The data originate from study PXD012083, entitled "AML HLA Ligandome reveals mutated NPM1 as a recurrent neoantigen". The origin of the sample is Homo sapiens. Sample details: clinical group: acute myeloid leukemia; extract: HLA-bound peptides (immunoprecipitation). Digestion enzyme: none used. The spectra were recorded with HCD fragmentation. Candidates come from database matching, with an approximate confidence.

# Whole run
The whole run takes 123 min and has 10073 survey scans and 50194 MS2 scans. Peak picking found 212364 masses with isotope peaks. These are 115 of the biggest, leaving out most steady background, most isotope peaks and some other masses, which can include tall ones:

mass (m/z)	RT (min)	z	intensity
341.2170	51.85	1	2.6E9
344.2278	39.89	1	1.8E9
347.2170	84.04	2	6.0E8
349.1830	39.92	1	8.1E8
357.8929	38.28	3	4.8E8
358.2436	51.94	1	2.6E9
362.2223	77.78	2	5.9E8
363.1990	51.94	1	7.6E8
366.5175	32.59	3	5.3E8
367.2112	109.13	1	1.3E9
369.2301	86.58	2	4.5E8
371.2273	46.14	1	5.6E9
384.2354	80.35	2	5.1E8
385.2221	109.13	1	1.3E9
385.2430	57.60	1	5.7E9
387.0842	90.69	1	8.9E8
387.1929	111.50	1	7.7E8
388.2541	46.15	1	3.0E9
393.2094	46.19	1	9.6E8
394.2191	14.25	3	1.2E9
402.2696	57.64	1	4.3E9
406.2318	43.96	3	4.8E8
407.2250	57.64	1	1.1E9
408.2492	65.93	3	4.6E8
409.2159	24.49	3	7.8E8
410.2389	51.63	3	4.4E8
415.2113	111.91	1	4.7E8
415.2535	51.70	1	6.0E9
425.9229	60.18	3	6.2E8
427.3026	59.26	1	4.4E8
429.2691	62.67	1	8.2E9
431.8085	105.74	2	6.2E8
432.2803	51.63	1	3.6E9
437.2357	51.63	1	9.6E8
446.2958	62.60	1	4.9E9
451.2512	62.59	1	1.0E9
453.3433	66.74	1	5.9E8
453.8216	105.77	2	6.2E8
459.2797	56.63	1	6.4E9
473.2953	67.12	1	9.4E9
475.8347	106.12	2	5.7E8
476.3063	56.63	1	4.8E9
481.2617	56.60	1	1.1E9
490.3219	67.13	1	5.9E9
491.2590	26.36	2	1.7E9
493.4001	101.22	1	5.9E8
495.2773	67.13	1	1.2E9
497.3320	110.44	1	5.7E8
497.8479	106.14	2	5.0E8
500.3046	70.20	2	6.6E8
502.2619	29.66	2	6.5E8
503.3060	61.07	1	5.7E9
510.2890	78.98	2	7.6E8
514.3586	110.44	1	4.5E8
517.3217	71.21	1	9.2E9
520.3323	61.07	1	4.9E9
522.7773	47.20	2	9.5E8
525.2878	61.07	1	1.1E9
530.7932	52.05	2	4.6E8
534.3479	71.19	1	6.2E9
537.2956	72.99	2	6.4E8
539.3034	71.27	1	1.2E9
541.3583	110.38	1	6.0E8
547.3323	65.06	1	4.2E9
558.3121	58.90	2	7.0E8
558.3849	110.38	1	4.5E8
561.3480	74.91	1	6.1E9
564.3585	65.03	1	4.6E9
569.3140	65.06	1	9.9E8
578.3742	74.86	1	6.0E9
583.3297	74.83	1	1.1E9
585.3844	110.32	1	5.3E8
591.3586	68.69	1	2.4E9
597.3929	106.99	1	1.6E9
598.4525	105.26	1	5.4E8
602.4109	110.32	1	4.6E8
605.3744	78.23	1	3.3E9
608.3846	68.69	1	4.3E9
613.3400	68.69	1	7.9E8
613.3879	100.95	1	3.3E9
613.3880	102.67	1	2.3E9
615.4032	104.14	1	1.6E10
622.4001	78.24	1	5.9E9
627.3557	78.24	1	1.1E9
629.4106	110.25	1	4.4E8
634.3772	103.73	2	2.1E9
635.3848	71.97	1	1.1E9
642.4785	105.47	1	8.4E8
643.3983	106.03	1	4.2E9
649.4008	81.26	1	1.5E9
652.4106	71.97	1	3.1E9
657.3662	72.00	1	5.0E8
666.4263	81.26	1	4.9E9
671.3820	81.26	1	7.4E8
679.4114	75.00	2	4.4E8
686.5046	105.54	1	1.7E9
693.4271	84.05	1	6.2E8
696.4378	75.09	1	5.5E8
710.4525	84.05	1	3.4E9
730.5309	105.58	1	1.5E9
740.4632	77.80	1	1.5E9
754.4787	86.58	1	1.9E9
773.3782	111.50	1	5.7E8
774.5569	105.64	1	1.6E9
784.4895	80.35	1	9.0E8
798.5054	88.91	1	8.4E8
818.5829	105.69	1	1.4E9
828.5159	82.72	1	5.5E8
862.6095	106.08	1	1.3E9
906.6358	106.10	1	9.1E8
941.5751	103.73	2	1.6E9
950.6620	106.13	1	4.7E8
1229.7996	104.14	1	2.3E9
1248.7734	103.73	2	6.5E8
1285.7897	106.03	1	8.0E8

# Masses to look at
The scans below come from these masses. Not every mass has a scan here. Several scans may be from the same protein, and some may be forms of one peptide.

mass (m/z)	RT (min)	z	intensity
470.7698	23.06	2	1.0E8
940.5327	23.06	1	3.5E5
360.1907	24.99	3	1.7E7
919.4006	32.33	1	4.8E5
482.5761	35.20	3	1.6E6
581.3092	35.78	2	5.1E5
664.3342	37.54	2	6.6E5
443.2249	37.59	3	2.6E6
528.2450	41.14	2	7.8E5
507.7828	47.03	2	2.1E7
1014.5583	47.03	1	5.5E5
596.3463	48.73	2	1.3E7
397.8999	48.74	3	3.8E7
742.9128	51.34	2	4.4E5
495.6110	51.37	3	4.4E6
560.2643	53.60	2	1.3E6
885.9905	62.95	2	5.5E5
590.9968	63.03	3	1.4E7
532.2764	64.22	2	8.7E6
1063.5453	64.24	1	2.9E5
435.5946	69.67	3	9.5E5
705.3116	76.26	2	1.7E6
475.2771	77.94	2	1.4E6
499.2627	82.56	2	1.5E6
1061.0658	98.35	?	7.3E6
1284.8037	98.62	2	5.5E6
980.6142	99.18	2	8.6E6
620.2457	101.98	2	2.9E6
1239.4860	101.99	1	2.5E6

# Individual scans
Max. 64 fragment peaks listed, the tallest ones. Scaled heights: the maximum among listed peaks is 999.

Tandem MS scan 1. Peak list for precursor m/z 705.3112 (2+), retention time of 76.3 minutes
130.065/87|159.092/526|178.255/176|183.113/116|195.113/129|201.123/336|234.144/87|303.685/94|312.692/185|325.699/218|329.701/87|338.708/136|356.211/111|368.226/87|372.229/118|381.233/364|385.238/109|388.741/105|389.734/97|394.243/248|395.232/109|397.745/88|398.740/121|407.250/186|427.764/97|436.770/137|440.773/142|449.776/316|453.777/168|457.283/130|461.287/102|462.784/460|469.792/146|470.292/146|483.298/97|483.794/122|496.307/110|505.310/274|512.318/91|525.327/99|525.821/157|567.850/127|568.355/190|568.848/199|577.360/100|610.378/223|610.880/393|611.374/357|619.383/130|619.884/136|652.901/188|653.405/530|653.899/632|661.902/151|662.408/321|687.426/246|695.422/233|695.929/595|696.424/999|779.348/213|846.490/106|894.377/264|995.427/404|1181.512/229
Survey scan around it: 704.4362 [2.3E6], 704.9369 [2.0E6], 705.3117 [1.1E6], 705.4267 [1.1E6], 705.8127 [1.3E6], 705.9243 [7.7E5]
Leading candidate: EVWTDWNNMSK
Estimated confidence: very high
From: Cilia- and flagella-associated protein 68 (CFAP68, Q9H5F2)
Fragment assignments:
m/z 234.14: y2
m/z 779.35: y6
m/z 894.38: y7
m/z 995.43: y8
m/z 1181.51: y9
m/z 201.12: a2
m/z 159.09: W immonium

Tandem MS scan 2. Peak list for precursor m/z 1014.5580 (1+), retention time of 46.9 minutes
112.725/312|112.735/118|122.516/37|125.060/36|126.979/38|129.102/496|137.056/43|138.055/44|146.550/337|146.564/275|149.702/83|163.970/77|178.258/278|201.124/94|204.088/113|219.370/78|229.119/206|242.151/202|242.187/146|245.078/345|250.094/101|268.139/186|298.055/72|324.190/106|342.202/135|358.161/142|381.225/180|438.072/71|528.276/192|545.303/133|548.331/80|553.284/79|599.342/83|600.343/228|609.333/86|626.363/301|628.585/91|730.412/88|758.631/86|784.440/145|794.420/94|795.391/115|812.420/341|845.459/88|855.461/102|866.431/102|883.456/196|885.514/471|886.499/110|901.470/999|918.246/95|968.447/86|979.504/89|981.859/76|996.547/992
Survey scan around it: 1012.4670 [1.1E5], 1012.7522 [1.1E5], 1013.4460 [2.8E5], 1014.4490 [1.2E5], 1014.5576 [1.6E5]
Leading candidate: EVLQRGEAL
Estimated confidence: very high
From: Vesicle-trafficking protein SEC22b (SEC22B, O75396)
Fragment assignments:
m/z 545.30: y5
m/z 885.51: y8
m/z 229.12: b2
m/z 342.20: b3
m/z 626.36: b5
m/z 812.42: b7
m/z 883.46: b8
m/z 528.28: y5-NH3
m/z 609.33: b5-NH3
m/z 794.42: b7-H2O
m/z 795.39: b7-NH3
m/z 866.43: b8-NH3
m/z 201.12: a2
m/z 855.46: a8
m/z 996.55: parent-H2O

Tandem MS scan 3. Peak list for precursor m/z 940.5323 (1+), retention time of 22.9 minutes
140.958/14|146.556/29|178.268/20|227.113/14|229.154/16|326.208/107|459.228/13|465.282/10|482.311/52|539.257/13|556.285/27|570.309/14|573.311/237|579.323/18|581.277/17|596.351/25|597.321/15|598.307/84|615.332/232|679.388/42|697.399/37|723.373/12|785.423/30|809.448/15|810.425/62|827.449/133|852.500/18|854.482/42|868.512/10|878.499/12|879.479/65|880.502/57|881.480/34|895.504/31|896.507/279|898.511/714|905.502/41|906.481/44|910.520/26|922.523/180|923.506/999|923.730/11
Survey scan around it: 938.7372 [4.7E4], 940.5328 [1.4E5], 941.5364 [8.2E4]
Leading candidate: SRTNRPPL
Estimated confidence: very high
From: Large ribosomal subunit protein eL18 (RPL18, Q07020)
Fragment assignments:
m/z 229.15: y2
m/z 326.21: y3
m/z 482.31: y4
m/z 596.35: y5
m/z 697.40: y6
m/z 459.23: b4
m/z 615.33: b5
m/z 809.45: b7
m/z 465.28: y4-NH3
m/z 579.32: y5-NH3
m/z 679.39: y6-H2O
m/z 597.32: b5-H2O
m/z 598.31: b5-NH3
m/z 922.52: parent-H2O
m/z 923.51: parent-NH3

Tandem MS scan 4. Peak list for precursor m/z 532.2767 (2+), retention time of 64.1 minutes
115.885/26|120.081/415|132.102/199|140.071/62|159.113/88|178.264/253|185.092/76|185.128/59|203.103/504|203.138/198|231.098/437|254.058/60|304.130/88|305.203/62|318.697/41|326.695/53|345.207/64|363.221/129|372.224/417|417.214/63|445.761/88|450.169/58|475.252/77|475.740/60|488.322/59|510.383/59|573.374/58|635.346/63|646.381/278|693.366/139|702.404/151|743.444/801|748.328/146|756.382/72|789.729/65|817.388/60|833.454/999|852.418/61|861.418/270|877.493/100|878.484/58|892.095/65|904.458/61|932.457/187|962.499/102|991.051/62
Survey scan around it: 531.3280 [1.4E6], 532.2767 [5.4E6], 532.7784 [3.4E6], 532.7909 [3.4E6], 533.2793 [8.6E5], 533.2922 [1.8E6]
Leading candidate: TEMERTLAL
Estimated confidence: very high
From: Glucose-induced degradation protein 8 homolog (GID8, Q9NWU2)
Fragment assignments:
m/z 132.10: y1
m/z 203.14: y2
m/z 573.37: y5
m/z 702.40: y6
m/z 833.45: y7
m/z 962.50: y8
m/z 231.10: b2
m/z 748.33: b6
m/z 861.42: b7
m/z 932.46: b8
m/z 185.13: y2-H2O
m/z 203.10: a2
m/z 904.46: a8

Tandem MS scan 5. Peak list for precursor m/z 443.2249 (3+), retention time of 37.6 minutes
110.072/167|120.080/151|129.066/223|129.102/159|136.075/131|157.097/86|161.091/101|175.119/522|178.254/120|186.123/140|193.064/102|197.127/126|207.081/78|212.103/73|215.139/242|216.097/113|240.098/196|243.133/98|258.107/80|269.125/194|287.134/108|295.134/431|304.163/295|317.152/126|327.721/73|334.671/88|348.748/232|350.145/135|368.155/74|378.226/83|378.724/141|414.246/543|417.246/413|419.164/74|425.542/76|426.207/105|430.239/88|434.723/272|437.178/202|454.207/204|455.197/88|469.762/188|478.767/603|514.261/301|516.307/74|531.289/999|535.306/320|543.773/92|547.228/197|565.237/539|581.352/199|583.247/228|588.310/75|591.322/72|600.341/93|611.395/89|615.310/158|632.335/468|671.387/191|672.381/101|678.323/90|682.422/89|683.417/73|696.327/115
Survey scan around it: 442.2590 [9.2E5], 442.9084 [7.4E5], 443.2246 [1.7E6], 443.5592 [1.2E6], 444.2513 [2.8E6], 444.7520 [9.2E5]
Leading candidate: ETHSQLTNLER
Estimated confidence: very high
From: Intraflagellar transport protein 74 homolog (IFT74, Q96LB3)
Fragment assignments:
m/z 175.12: y1
m/z 304.16: y2
m/z 417.25: y3
m/z 531.29: y4
m/z 632.34: y5
m/z 368.16: b3
m/z 455.20: b4
m/z 583.25: b5
m/z 696.33: b6
m/z 287.13: y2-NH3
m/z 514.26: y4-NH3
m/z 615.31: y5-NH3
m/z 350.15: b3-H2O
m/z 437.18: b4-H2O
m/z 565.24: b5-H2O
m/z 678.32: b6-H2O
m/z 454.21: internal-THSQ
m/z 110.07: H immonium

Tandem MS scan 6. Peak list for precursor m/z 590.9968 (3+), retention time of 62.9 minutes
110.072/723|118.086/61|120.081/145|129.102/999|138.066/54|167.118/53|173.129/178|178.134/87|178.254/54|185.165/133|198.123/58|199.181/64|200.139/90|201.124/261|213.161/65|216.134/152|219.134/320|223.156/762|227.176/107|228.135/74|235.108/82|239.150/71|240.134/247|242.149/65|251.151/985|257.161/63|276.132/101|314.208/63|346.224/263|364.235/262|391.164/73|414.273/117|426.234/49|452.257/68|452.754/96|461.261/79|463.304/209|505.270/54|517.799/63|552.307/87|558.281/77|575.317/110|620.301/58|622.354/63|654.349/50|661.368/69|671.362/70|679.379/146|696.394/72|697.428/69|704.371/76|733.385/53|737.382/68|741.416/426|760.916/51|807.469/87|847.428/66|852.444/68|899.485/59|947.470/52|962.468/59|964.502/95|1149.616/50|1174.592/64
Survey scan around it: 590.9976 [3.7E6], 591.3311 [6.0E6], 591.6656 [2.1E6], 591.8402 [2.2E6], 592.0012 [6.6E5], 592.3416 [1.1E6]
Leading candidate: HLLVESKNLDFQKTV
Estimated confidence: very high
From: Leucine-rich PPR motif-containing protein, mitochondrial (LRPPRC, P42704)
Fragment assignments:
m/z 118.09: y1
m/z 219.13: y2
m/z 622.35: y5
m/z 737.38: y6
m/z 964.50: y8
m/z 704.37: y12²⁺
m/z 760.92: y13²⁺
m/z 251.15: b2
m/z 364.24: b3
m/z 463.30: b4
m/z 679.38: b6
m/z 807.47: b7
m/z 461.26: b8²⁺
m/z 517.80: b9²⁺
m/z 1149.62: b10
m/z 575.32: b10²⁺
m/z 201.12: y2-H2O
m/z 947.47: y8-NH3
m/z 346.22: b3-H2O
m/z 661.37: b6-H2O
m/z 452.26: b8-H2O²⁺
m/z 452.75: b8-NH3²⁺
m/z 223.16: a2
m/z 185.17: internal-LV-CO
m/z 198.12: internal-SK-H2O
m/z 199.18: internal-LL-CO
m/z 200.14: internal-NL-CO
m/z 213.16: internal-LV
m/z 216.13: internal-SK
m/z 227.18: internal-LL
m/z 228.14: internal-NL
m/z 257.16: internal-QK
m/z 276.13: internal-FQ
m/z 391.16: internal-DFQ
m/z 110.07: H immonium
m/z 120.08: F immonium

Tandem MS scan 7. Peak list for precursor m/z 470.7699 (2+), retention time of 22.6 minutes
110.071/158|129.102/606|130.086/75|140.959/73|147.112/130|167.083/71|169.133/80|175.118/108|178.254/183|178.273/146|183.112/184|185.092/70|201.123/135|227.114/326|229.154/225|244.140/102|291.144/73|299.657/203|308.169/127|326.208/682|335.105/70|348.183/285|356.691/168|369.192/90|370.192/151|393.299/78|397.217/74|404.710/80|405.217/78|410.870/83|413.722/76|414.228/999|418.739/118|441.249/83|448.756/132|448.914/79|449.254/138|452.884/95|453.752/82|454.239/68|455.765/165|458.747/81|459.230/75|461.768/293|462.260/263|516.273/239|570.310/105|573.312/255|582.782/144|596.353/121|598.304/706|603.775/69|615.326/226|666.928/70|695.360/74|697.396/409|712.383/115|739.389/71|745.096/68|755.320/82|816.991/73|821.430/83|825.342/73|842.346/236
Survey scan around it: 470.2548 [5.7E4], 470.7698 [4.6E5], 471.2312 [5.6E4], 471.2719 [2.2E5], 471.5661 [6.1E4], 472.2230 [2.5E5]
The same neutral mass as scan 3, in a different charge state and at about the same time. The peaks in common include that scan's b4, b5, y2, y3, y5 and y6.
Leading candidate: SRTNRPPL
Estimated confidence: very high
From: Large ribosomal subunit protein eL18 (RPL18, Q07020)
Fragment assignments:
m/z 229.15: y2
m/z 326.21: y3
m/z 596.35: y5
m/z 697.40: y6
m/z 244.14: b2
m/z 459.23: b4
m/z 615.33: b5
m/z 308.17: b5²⁺
m/z 712.38: b6
m/z 356.69: b6²⁺
m/z 405.22: b7²⁺
m/z 418.74: y7-NH3²⁺
m/z 227.11: b2-NH3
m/z 598.30: b5-NH3
m/z 299.66: b5-NH3²⁺
m/z 695.36: b6-NH3
m/z 348.18: b6-NH3²⁺
m/z 461.77: parent-H2O²⁺
m/z 462.26: parent-NH3²⁺

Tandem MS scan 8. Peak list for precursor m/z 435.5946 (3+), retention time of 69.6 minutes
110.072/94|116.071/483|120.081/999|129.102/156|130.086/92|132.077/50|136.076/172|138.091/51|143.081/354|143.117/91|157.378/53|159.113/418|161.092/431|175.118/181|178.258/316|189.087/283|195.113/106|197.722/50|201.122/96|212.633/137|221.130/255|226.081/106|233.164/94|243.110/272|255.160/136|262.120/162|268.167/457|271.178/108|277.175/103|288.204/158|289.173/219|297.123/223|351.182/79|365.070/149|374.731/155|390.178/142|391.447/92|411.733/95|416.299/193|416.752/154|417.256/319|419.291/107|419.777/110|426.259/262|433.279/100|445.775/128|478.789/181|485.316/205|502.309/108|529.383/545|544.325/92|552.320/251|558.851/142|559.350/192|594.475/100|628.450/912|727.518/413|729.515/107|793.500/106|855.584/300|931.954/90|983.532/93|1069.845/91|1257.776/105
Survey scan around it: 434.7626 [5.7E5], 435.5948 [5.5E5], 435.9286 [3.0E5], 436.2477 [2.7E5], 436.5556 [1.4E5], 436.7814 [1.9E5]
Leading candidate: STFNQVVLKRL
Estimated confidence: very high
From: Large ribosomal subunit protein eL18 (RPL18, Q07020)
Fragment assignments:
m/z 288.20: y2
m/z 416.30: y3
m/z 529.38: y4
m/z 628.45: y5
m/z 727.52: y6
m/z 855.58: y7
m/z 485.32: y8²⁺
m/z 558.85: y9²⁺
m/z 189.09: b2
m/z 271.18: y2-NH3
m/z 419.78: y7-NH3²⁺
m/z 161.09: a2
m/z 390.18: internal-FNQ
m/z 120.08: F immonium
m/z 559.35: y9²⁺+i

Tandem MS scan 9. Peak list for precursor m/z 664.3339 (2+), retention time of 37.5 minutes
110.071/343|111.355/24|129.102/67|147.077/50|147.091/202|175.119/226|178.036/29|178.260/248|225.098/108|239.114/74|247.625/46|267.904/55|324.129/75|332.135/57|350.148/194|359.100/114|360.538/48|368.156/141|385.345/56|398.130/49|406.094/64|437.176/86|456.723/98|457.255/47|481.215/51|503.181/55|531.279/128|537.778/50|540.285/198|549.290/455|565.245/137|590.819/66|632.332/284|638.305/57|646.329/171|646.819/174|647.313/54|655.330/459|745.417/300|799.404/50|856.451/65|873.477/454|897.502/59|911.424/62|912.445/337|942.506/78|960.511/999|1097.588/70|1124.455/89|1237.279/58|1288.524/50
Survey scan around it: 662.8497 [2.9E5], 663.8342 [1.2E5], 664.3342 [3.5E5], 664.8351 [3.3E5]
Same neutral mass as scan 5, in a different charge state and at about the same time. Shared peaks include that scan's b3, y1, y4 and y5.
Leading candidate: ETHSQLTNLER
Estimated confidence: very high
From: Intraflagellar transport protein 74 homolog (IFT74, Q96LB3)
Fragment assignments:
m/z 175.12: y1
m/z 531.28: y4
m/z 632.33: y5
m/z 745.42: y6
m/z 873.48: y7
m/z 960.51: y8
m/z 1097.59: y9
m/z 549.29: y9²⁺
m/z 368.16: b3
m/z 911.42: b8
m/z 856.45: y7-NH3
m/z 942.51: y8-H2O
m/z 540.29: y9-H2O²⁺
m/z 350.15: b3-H2O
m/z 437.18: b4-H2O
m/z 565.25: b5-H2O
m/z 655.33: parent-H2O²⁺
m/z 225.10: internal-HS
m/z 239.11: internal-TH
m/z 110.07: H immonium

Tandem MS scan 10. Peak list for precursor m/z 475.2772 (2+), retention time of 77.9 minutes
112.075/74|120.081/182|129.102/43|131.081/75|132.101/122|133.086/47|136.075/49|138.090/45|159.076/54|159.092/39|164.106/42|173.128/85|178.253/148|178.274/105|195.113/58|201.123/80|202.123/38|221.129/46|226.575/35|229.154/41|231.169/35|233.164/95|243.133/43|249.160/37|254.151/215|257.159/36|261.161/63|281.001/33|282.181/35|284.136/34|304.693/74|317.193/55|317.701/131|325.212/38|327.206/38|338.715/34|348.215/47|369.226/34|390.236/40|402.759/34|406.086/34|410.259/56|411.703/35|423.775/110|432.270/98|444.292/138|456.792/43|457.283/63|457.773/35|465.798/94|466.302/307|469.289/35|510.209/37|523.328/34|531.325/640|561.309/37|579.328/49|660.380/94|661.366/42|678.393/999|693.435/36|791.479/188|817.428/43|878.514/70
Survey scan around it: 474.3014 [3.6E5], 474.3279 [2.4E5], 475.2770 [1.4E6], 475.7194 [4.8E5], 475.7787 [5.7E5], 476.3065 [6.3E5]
Leading candidate: ASLFSGRLV
Estimated confidence: very high
From: Lon protease homolog 2, peroxisomal (LONP2, Q86WA8)
Fragment assignments:
m/z 231.17: y2
m/z 444.29: y4
m/z 531.33: y5
m/z 678.39: y6
m/z 791.48: y7
m/z 878.51: y8
m/z 159.08: b2
m/z 257.16: y5-H2O²⁺
m/z 660.38: y6-H2O
m/z 661.37: y6-NH3
m/z 254.15: b3-H2O
m/z 131.08: a2
m/z 173.13: internal-SL-CO
m/z 201.12: internal-SL
m/z 233.16: internal-LF-CO
m/z 261.16: internal-LF
m/z 120.08: F immonium

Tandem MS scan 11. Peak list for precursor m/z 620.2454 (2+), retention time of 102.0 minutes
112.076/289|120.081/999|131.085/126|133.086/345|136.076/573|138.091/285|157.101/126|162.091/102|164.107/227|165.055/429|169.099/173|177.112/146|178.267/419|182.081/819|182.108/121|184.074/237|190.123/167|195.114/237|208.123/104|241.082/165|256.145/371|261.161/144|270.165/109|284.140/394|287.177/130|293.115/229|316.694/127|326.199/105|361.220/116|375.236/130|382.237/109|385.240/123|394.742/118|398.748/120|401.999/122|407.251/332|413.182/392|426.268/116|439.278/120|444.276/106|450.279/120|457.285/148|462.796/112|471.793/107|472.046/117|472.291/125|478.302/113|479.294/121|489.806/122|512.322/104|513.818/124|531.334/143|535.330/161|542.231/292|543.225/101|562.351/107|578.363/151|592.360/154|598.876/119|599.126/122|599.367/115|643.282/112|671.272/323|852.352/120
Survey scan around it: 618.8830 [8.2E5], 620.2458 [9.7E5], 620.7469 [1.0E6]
Leading candidate: (-17.03)-QEFPWEEEY
Estimated confidence: high
From: FIGNL1-interacting regulator of recombination and mitosis (FIRRM, Q9NSG2)
Fragment assignments:
m/z 182.08: y1
m/z 852.35: y6
m/z 241.08: b2
m/z 671.27: b5
m/z 293.12: y2-H2O
m/z 413.18: internal-PWE
m/z 120.08: F immonium
m/z 136.08: Y immonium

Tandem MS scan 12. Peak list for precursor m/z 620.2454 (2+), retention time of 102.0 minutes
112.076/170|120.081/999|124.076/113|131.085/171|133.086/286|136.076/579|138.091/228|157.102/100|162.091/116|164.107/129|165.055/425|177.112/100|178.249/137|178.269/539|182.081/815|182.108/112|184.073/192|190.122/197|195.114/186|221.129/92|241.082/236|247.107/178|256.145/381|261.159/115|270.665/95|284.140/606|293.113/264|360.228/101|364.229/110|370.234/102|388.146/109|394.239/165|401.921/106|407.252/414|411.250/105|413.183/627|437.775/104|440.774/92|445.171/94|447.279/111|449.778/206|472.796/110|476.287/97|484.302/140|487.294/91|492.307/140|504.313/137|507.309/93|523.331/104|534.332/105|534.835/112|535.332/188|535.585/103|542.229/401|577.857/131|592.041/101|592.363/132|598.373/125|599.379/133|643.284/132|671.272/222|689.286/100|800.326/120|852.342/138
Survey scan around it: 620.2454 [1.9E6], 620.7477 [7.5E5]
The same precursor as scan 11 and at about the same time. The peaks in common include that scan's b2, y1 and y6.
Leading candidate: (-17.03)-QEFPWEEEY
Estimated confidence: very high
From: FIGNL1-interacting regulator of recombination and mitosis (FIRRM, Q9NSG2)
Fragment assignments:
m/z 182.08: y1
m/z 852.34: y6
m/z 241.08: b2
m/z 388.15: b3
m/z 800.33: b6
m/z 293.11: y2-H2O
m/z 413.18: internal-PWE
m/z 445.17: internal-WEE
m/z 542.23: internal-PWEE
m/z 671.27: internal-PWEEE
m/z 120.08: F immonium
m/z 136.08: Y immonium

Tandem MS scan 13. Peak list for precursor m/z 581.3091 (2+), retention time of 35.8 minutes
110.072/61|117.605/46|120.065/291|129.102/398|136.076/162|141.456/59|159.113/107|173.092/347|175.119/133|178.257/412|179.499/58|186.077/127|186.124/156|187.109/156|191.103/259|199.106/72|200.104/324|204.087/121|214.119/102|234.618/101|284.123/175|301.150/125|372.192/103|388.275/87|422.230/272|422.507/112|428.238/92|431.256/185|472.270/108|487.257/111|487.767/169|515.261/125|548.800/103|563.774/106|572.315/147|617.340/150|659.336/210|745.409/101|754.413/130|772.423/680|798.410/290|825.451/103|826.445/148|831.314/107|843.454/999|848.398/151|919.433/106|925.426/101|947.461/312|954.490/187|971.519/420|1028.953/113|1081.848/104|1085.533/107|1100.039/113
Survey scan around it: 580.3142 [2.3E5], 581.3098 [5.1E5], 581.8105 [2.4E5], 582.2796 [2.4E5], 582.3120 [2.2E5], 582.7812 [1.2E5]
Leading candidate: KVTQDSLAQAT
Estimated confidence: very high
From: ATP-binding cassette sub-family B member 10, mitochondrial (ABCB10, Q9NRK6)
Fragment assignments:
m/z 120.07: y1
m/z 191.10: y2
m/z 572.32: b5
m/z 659.34: b6
m/z 772.42: b7
m/z 843.45: b8
m/z 422.23: b8²⁺
m/z 971.52: b9
m/z 173.09: y2-H2O
m/z 301.15: y3-H2O
m/z 372.19: y4-H2O
m/z 754.41: b7-H2O
m/z 825.45: b8-H2O
m/z 826.45: b8-NH3
m/z 954.49: b9-NH3
m/z 200.10: internal-AQ

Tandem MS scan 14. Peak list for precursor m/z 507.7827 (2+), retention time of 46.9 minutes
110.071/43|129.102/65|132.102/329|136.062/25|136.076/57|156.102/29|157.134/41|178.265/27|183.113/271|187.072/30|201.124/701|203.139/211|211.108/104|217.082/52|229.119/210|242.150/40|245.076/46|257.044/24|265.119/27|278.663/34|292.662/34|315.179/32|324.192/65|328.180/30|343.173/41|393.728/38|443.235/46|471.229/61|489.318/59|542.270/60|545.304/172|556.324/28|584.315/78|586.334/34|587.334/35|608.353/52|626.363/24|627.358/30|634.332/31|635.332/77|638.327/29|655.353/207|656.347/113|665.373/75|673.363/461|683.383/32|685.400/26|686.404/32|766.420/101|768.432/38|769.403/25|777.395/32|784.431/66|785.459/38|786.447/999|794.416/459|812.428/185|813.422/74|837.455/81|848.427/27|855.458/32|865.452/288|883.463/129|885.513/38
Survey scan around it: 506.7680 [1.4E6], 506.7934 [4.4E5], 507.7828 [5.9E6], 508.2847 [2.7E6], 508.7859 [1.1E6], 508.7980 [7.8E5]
Same neutral mass as scan 2, at another charge and at about the same time. The peaks in common include scan 2's b2, b5, b7, b8, y5 and y8.
Leading candidate: EVLQRGEAL
Estimated confidence: very high
From: Vesicle-trafficking protein SEC22b (SEC22B, O75396)
Fragment assignments:
m/z 132.10: y1
m/z 203.14: y2
m/z 545.30: y5
m/z 673.36: y6
m/z 786.45: y7
m/z 393.73: y7²⁺
m/z 885.51: y8
m/z 229.12: b2
m/z 626.36: b5
m/z 683.38: b6
m/z 812.43: b7
m/z 883.46: b8
m/z 655.35: y6-H2O
m/z 328.18: y6-H2O²⁺
m/z 768.43: y7-H2O
m/z 211.11: b2-H2O
m/z 324.19: b3-H2O
m/z 608.35: b5-H2O
m/z 665.37: b6-H2O
m/z 794.42: b7-H2O
m/z 865.45: b8-H2O
m/z 201.12: a2
m/z 784.43: a7
m/z 187.07: internal-GE
m/z 242.15: internal-LQ
m/z 343.17: internal-RGE
m/z 471.23: internal-QRGE

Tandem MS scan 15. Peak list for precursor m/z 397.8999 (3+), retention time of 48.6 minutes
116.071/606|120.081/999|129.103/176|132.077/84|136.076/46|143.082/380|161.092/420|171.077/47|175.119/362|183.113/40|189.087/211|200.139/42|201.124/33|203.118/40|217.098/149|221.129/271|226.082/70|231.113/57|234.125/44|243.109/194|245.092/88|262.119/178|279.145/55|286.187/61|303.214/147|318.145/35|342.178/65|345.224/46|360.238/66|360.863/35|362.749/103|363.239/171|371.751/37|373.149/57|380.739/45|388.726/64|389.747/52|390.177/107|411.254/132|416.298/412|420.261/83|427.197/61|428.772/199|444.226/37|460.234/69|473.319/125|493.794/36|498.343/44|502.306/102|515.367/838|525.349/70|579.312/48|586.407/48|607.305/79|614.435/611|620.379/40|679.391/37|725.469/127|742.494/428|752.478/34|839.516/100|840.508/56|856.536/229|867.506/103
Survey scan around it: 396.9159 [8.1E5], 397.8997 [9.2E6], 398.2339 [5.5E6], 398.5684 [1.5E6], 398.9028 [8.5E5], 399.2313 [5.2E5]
Compared with scan 8, the neutral mass is about 113.08 Da lighter. Recurring here: scan 8's b2. Shifted by that mass: that scan's y2 to 175.12 (y1 here), y3 to 303.21 (y2 here), y4 to 416.30 (y3 here), y5 to 515.37 (y4 here), y6 to 614.44 (y5 here).
Leading candidate: STFNQVVLKR
Estimated confidence: very high
From: Large ribosomal subunit protein eL18 (RPL18, Q07020)
Fragment assignments:
m/z 175.12: y1
m/z 303.21: y2
m/z 416.30: y3
m/z 515.37: y4
m/z 614.44: y5
m/z 742.49: y6
m/z 371.75: y6²⁺
m/z 856.54: y7
m/z 428.77: y7²⁺
m/z 502.31: y8²⁺
m/z 189.09: b2
m/z 286.19: y2-NH3
m/z 200.14: y3-NH3²⁺
m/z 498.34: y4-NH3
m/z 725.47: y6-NH3
m/z 363.24: y6-NH3²⁺
m/z 839.52: y7-NH3
m/z 420.26: y7-NH3²⁺
m/z 493.79: y8-NH3²⁺
m/z 171.08: b2-H2O
m/z 318.15: b3-H2O
m/z 161.09: a2
m/z 234.13: internal-FN-CO
m/z 243.11: internal-NQ
m/z 262.12: internal-FN
m/z 342.18: internal-NQV
m/z 390.18: internal-FNQ
m/z 120.08: F immonium

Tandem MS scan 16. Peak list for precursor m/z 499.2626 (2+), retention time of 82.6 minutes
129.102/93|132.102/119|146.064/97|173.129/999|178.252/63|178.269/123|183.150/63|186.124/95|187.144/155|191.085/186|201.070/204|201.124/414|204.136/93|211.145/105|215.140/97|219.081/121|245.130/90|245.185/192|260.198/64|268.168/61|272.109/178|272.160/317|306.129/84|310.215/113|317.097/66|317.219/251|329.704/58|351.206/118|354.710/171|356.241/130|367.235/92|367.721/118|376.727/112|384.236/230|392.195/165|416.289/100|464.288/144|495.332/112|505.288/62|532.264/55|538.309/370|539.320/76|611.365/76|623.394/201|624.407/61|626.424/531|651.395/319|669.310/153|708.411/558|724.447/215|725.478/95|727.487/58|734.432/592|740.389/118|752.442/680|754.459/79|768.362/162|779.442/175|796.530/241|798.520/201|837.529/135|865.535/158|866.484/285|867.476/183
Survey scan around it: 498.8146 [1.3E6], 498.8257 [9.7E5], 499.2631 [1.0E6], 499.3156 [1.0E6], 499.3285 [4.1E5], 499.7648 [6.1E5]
Leading candidate: MSAPFFLGK
Estimated confidence: very high
From: ATP-binding cassette sub-family B member 10, mitochondrial (ABCB10, Q9NRK6)
Fragment assignments:
m/z 204.14: y2
m/z 317.22: y3
m/z 464.29: y4
m/z 611.37: y5
m/z 708.41: y6
m/z 354.71: y6²⁺
m/z 779.44: y7
m/z 866.48: y8
m/z 219.08: b2
m/z 129.10: y1-H2O
m/z 186.12: y2-H2O
m/z 201.07: b2-H2O
m/z 272.11: b3-H2O
m/z 191.09: a2
Likely also present: TVAVPLVGKL (2+, m/z 498.83): y1 132.10, b2 201.12, y2 260.20, b3 272.16, y4 416.29, y6 626.42, y8 796.53

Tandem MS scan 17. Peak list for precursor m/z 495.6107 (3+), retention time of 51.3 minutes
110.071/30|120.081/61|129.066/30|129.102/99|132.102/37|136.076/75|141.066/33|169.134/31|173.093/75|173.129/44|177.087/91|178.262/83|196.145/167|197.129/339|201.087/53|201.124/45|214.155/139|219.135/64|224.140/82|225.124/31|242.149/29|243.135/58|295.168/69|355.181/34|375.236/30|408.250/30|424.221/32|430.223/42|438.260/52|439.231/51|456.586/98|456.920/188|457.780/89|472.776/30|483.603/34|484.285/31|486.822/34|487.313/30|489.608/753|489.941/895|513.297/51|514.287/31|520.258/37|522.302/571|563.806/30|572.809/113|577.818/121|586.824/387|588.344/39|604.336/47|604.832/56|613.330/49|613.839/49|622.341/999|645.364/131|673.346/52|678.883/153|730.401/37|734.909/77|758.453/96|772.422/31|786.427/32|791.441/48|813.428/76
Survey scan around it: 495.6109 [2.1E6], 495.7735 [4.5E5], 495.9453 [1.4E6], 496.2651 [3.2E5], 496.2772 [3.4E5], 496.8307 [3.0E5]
Leading candidate: QLAEERIGNVRTV
Estimated confidence: very high
From: ATP-binding cassette sub-family B member 10, mitochondrial (ABCB10, Q9NRK6)
Fragment assignments:
m/z 219.14: y2
m/z 375.24: y3
m/z 588.34: y5
m/z 645.36: y6
m/z 758.45: y7
m/z 457.78: y8²⁺
m/z 522.30: y9²⁺
m/z 586.82: y10²⁺
m/z 622.34: y11²⁺
m/z 678.88: y12²⁺
m/z 242.15: b2
m/z 201.12: y2-H2O
m/z 513.30: y9-H2O²⁺
m/z 577.82: y10-H2O²⁺
m/z 613.33: y11-H2O²⁺
m/z 224.14: b2-H2O
m/z 225.12: b2-NH3
m/z 424.22: b4-H2O
m/z 355.18: b6-H2O²⁺
m/z 214.16: a2
m/z 489.61: parent-H2O³⁺
m/z 489.94: parent-NH3³⁺
m/z 173.09: internal-AE-CO
m/z 201.09: internal-AE

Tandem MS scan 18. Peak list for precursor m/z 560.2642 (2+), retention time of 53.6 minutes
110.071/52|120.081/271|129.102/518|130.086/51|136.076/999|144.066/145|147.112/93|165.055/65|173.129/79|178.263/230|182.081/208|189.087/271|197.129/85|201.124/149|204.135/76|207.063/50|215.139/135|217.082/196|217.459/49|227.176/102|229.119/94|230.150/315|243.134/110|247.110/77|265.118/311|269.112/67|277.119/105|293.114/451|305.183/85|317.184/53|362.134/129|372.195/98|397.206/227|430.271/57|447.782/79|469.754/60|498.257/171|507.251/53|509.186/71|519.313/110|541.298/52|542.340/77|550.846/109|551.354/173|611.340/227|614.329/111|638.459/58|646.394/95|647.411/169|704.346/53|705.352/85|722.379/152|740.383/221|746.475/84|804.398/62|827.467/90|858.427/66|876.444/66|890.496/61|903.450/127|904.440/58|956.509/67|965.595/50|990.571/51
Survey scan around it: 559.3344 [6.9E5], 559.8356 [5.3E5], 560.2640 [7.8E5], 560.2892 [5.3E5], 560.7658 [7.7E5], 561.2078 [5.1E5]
Leading candidate: DTYEITKSY
Estimated confidence: very high
From: Signal peptidase complex subunit 3 (SPCS3, P61009)
Fragment assignments:
m/z 182.08: y1
m/z 269.11: y2
m/z 397.21: y3
m/z 498.26: y4
m/z 611.34: y5
m/z 740.38: y6
m/z 903.45: y7
m/z 217.08: b2
m/z 509.19: b4
m/z 722.38: y6-H2O
m/z 362.13: b3-H2O
m/z 189.09: a2
m/z 317.18: internal-TKS
m/z 136.08: Y immonium

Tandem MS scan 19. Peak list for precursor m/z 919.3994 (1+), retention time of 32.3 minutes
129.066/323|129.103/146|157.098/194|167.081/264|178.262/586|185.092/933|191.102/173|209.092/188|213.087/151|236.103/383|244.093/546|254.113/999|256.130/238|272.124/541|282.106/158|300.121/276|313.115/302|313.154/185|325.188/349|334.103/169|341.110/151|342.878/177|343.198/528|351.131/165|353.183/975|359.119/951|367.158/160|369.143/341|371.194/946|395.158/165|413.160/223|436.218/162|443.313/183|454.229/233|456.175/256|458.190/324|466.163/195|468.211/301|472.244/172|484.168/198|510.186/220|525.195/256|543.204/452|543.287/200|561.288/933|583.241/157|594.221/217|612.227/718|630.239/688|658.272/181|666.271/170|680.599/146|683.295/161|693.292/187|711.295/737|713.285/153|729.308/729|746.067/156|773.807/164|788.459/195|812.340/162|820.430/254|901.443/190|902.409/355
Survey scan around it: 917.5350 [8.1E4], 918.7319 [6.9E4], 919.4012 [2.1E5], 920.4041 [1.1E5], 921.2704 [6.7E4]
Leading candidate: GADDPSSVTA
Estimated confidence: very high
From: ATP-binding cassette sub-family B member 10, mitochondrial (ABCB10, Q9NRK6)
Fragment assignments:
m/z 191.10: y2
m/z 561.29: y6
m/z 129.07: b2
m/z 244.09: b3
m/z 359.12: b4
m/z 456.18: b5
m/z 543.20: b6
m/z 630.24: b7
m/z 729.31: b8
m/z 525.20: b6-H2O
m/z 612.23: b7-H2O
m/z 711.30: b8-H2O
m/z 812.34: b9-H2O
m/z 254.11: internal-PSS-H2O
m/z 272.12: internal-PSS
m/z 282.11: internal-DPS-H2O
m/z 300.12: internal-DPS
m/z 371.19: internal-PSSV
m/z 472.24: internal-PSSVT

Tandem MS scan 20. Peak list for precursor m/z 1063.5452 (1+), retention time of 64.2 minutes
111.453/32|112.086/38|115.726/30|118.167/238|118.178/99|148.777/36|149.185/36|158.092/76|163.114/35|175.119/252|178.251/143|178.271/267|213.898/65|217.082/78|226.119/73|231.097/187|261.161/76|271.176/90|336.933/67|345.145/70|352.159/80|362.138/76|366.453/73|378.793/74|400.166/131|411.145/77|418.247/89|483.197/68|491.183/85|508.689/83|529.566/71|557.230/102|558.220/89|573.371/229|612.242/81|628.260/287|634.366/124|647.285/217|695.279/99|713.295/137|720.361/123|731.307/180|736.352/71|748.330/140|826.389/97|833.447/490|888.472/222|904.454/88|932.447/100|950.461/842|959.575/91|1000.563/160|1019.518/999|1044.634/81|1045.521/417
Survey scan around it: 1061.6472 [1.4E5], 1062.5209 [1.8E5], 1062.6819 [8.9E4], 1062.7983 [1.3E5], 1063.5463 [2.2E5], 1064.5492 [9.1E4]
The same neutral mass as scan 4, in a different charge state and at about the same time. Recurring here: that scan's b2, b6, b8, y5 and y7.
Leading candidate: TEMERTLAL
Estimated confidence: very high
From: Glucose-induced degradation protein 8 homolog (GID8, Q9NWU2)
Fragment assignments:
m/z 573.37: y5
m/z 833.45: y7
m/z 231.10: b2
m/z 362.14: b3
m/z 491.18: b4
m/z 647.29: b5
m/z 748.33: b6
m/z 932.45: b8
m/z 731.31: b6-NH3
m/z 904.45: a8
m/z 1045.52: parent-H2O
m/z 112.09: R-NH3 immonium

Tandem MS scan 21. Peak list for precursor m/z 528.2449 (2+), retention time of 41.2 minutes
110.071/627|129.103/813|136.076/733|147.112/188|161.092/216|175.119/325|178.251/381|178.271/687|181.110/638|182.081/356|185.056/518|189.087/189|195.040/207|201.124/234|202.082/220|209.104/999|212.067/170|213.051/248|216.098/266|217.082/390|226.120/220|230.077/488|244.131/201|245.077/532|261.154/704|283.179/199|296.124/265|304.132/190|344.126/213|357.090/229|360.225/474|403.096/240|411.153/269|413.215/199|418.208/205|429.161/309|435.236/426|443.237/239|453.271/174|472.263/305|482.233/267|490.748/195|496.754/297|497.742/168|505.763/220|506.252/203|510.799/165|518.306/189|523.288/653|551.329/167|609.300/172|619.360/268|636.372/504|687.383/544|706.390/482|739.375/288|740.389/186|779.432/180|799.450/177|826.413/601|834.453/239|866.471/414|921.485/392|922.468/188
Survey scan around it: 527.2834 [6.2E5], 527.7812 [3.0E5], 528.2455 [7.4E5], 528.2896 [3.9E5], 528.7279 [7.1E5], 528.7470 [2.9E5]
Leading candidate: DNSCIYVNK
Estimated confidence: very high
From: DNA-directed RNA polymerase II subunit RPB9 (POLR2I, P36954)
Fragment assignments:
m/z 147.11: y1
m/z 261.15: y2
m/z 360.23: y3
m/z 523.29: y4
m/z 636.37: y5
m/z 739.38: y6
m/z 826.41: y7
m/z 230.08: b2
m/z 129.10: y1-H2O
m/z 244.13: y2-NH3
m/z 212.07: b2-H2O
m/z 213.05: b2-NH3
m/z 403.10: b4-NH3
m/z 202.08: a2
m/z 304.13: internal-SCI
m/z 136.08: Y immonium

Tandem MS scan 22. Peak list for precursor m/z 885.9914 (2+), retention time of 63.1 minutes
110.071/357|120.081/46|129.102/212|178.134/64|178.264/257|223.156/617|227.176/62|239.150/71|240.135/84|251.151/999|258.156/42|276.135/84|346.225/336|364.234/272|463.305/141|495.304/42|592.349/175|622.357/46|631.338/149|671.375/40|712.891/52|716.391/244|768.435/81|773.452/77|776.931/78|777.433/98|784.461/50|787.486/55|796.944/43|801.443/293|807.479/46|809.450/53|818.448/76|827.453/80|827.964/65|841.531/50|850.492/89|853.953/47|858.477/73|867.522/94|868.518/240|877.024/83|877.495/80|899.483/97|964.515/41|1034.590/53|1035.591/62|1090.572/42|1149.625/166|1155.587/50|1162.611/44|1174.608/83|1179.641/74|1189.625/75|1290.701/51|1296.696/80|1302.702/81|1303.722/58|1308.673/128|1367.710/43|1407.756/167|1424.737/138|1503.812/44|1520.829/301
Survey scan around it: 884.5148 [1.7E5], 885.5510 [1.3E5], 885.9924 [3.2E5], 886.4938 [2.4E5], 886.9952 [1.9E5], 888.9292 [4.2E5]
Same neutral mass as scan 6, at another charge and at about the same time. Recurring here: scan 6's b2, b3, b4, b7, b10, y5 and y8.
Leading candidate: HLLVESKNLDFQKTV
Estimated confidence: very high
From: Leucine-rich PPR motif-containing protein, mitochondrial (LRPPRC, P42704)
Fragment assignments:
m/z 622.36: y5
m/z 964.52: y8
m/z 1179.64: y10
m/z 1308.67: y11
m/z 1407.76: y12
m/z 1520.83: y13
m/z 251.15: b2
m/z 364.23: b3
m/z 463.31: b4
m/z 592.35: b5
m/z 807.48: b7
m/z 1034.59: b9
m/z 1149.63: b10
m/z 1296.70: b11
m/z 1424.74: b12
m/z 712.89: b12²⁺
m/z 776.93: b13²⁺
m/z 827.45: b14²⁺
m/z 1162.61: y10-NH3
m/z 1503.81: y13-NH3
m/z 346.23: b3-H2O
m/z 818.45: b14-H2O²⁺
m/z 223.16: a2
m/z 227.18: internal-LL
m/z 276.14: internal-FQ
m/z 110.07: H immonium
m/z 120.08: F immonium
m/z 777.43: b13²⁺+i
m/z 1035.59: b9+i

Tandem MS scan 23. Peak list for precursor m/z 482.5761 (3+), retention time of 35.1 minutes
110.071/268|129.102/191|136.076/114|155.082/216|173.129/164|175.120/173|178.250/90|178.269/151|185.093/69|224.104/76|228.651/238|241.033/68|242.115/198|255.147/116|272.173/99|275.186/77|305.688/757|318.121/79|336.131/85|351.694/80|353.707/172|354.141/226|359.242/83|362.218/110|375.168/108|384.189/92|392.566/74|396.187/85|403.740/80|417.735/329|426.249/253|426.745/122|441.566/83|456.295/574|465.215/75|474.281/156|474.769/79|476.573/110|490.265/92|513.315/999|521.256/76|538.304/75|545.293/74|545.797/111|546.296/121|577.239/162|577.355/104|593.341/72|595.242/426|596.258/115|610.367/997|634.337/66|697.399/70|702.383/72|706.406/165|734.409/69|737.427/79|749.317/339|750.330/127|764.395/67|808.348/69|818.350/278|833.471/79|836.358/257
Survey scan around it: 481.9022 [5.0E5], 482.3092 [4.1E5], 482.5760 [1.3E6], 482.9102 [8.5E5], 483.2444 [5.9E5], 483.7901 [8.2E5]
Leading candidate: DTHPGSPGSPGPALR
Estimated confidence: very high
From: Zinc finger protein 444 (ZNF444, Q8N0Y2)
Fragment assignments:
m/z 175.12: y1
m/z 359.24: y3
m/z 456.30: y4
m/z 228.65: y4²⁺
m/z 513.32: y5
m/z 610.37: y6
m/z 305.69: y6²⁺
m/z 697.40: y7
m/z 354.14: b3
m/z 595.24: b6
m/z 749.32: b8
m/z 375.17: b8²⁺
m/z 836.36: b9
m/z 593.34: y6-NH3
m/z 833.47: y9-H2O
m/z 336.13: b3-H2O
m/z 577.24: b6-H2O
m/z 818.35: b9-H2O
m/z 476.57: parent-H2O³⁺
m/z 155.08: internal-PG
m/z 185.09: internal-SP
m/z 224.10: internal-PGS-H2O
m/z 242.12: internal-PGS
m/z 396.19: internal-PGSPG
m/z 110.07: H immonium

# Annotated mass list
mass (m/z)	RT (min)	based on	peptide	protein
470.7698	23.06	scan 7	SRTNRPPL	RPL18
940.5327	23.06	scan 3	SRTNRPPL	RPL18
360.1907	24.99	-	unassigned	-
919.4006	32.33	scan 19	GADDPSSVTA	ABCB10
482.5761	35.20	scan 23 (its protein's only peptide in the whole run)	DTHPGSPGSPGPALR	ZNF444 (rests on one peptide)
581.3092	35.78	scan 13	KVTQDSLAQAT	ABCB10
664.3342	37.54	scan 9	ETHSQLTNLER	IFT74
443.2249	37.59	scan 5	ETHSQLTNLER	IFT74
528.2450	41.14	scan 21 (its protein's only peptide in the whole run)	DNSCIYVNK	POLR2I (rests on one peptide)
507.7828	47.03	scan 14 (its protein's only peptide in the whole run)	EVLQRGEAL	SEC22B (rests on one peptide)
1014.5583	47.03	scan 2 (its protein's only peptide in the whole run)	EVLQRGEAL	SEC22B (rests on one peptide)
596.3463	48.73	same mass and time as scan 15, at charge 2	STFNQVVLKR	RPL18
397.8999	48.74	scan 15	STFNQVVLKR	RPL18
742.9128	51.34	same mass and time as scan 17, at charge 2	QLAEERIGNVRTV	ABCB10
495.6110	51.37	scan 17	QLAEERIGNVRTV	ABCB10
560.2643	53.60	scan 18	DTYEITKSY	SPCS3
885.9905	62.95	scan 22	HLLVESKNLDFQKTV	LRPPRC
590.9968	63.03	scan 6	HLLVESKNLDFQKTV	LRPPRC
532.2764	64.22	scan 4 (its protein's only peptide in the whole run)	TEMERTLAL	GID8 (rests on one peptide)
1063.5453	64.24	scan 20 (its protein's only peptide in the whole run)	TEMERTLAL	GID8 (rests on one peptide)
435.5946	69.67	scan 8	STFNQVVLKRL	RPL18
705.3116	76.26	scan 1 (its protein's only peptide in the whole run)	EVWTDWNNMSK	CFAP68 (rests on one peptide)
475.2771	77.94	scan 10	ASLFSGRLV	LONP2
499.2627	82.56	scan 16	MSAPFFLGK	ABCB10
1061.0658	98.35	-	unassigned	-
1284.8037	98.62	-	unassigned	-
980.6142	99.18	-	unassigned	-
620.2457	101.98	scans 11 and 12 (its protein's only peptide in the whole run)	(-17.03)-QEFPWEEEY	FIRRM (rests on one peptide)
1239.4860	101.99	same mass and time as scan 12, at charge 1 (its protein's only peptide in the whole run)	(-17.03)-QEFPWEEEY	FIRRM (rests on one peptide)

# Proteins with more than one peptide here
- Scans 3, 7, 8 and 15: 3 peptides of Large ribosomal subunit protein eL18 (RPL18, Q07020). These scans cover residues 41-51 and 54-61 of its 188 residues.
- Scans 13, 16, 17 and 19: 4 peptides of ATP-binding cassette sub-family B member 10, mitochondrial (ABCB10, Q9NRK6). These scans cover residues 186-194, 341-364 and 591-600 of its 738 residues.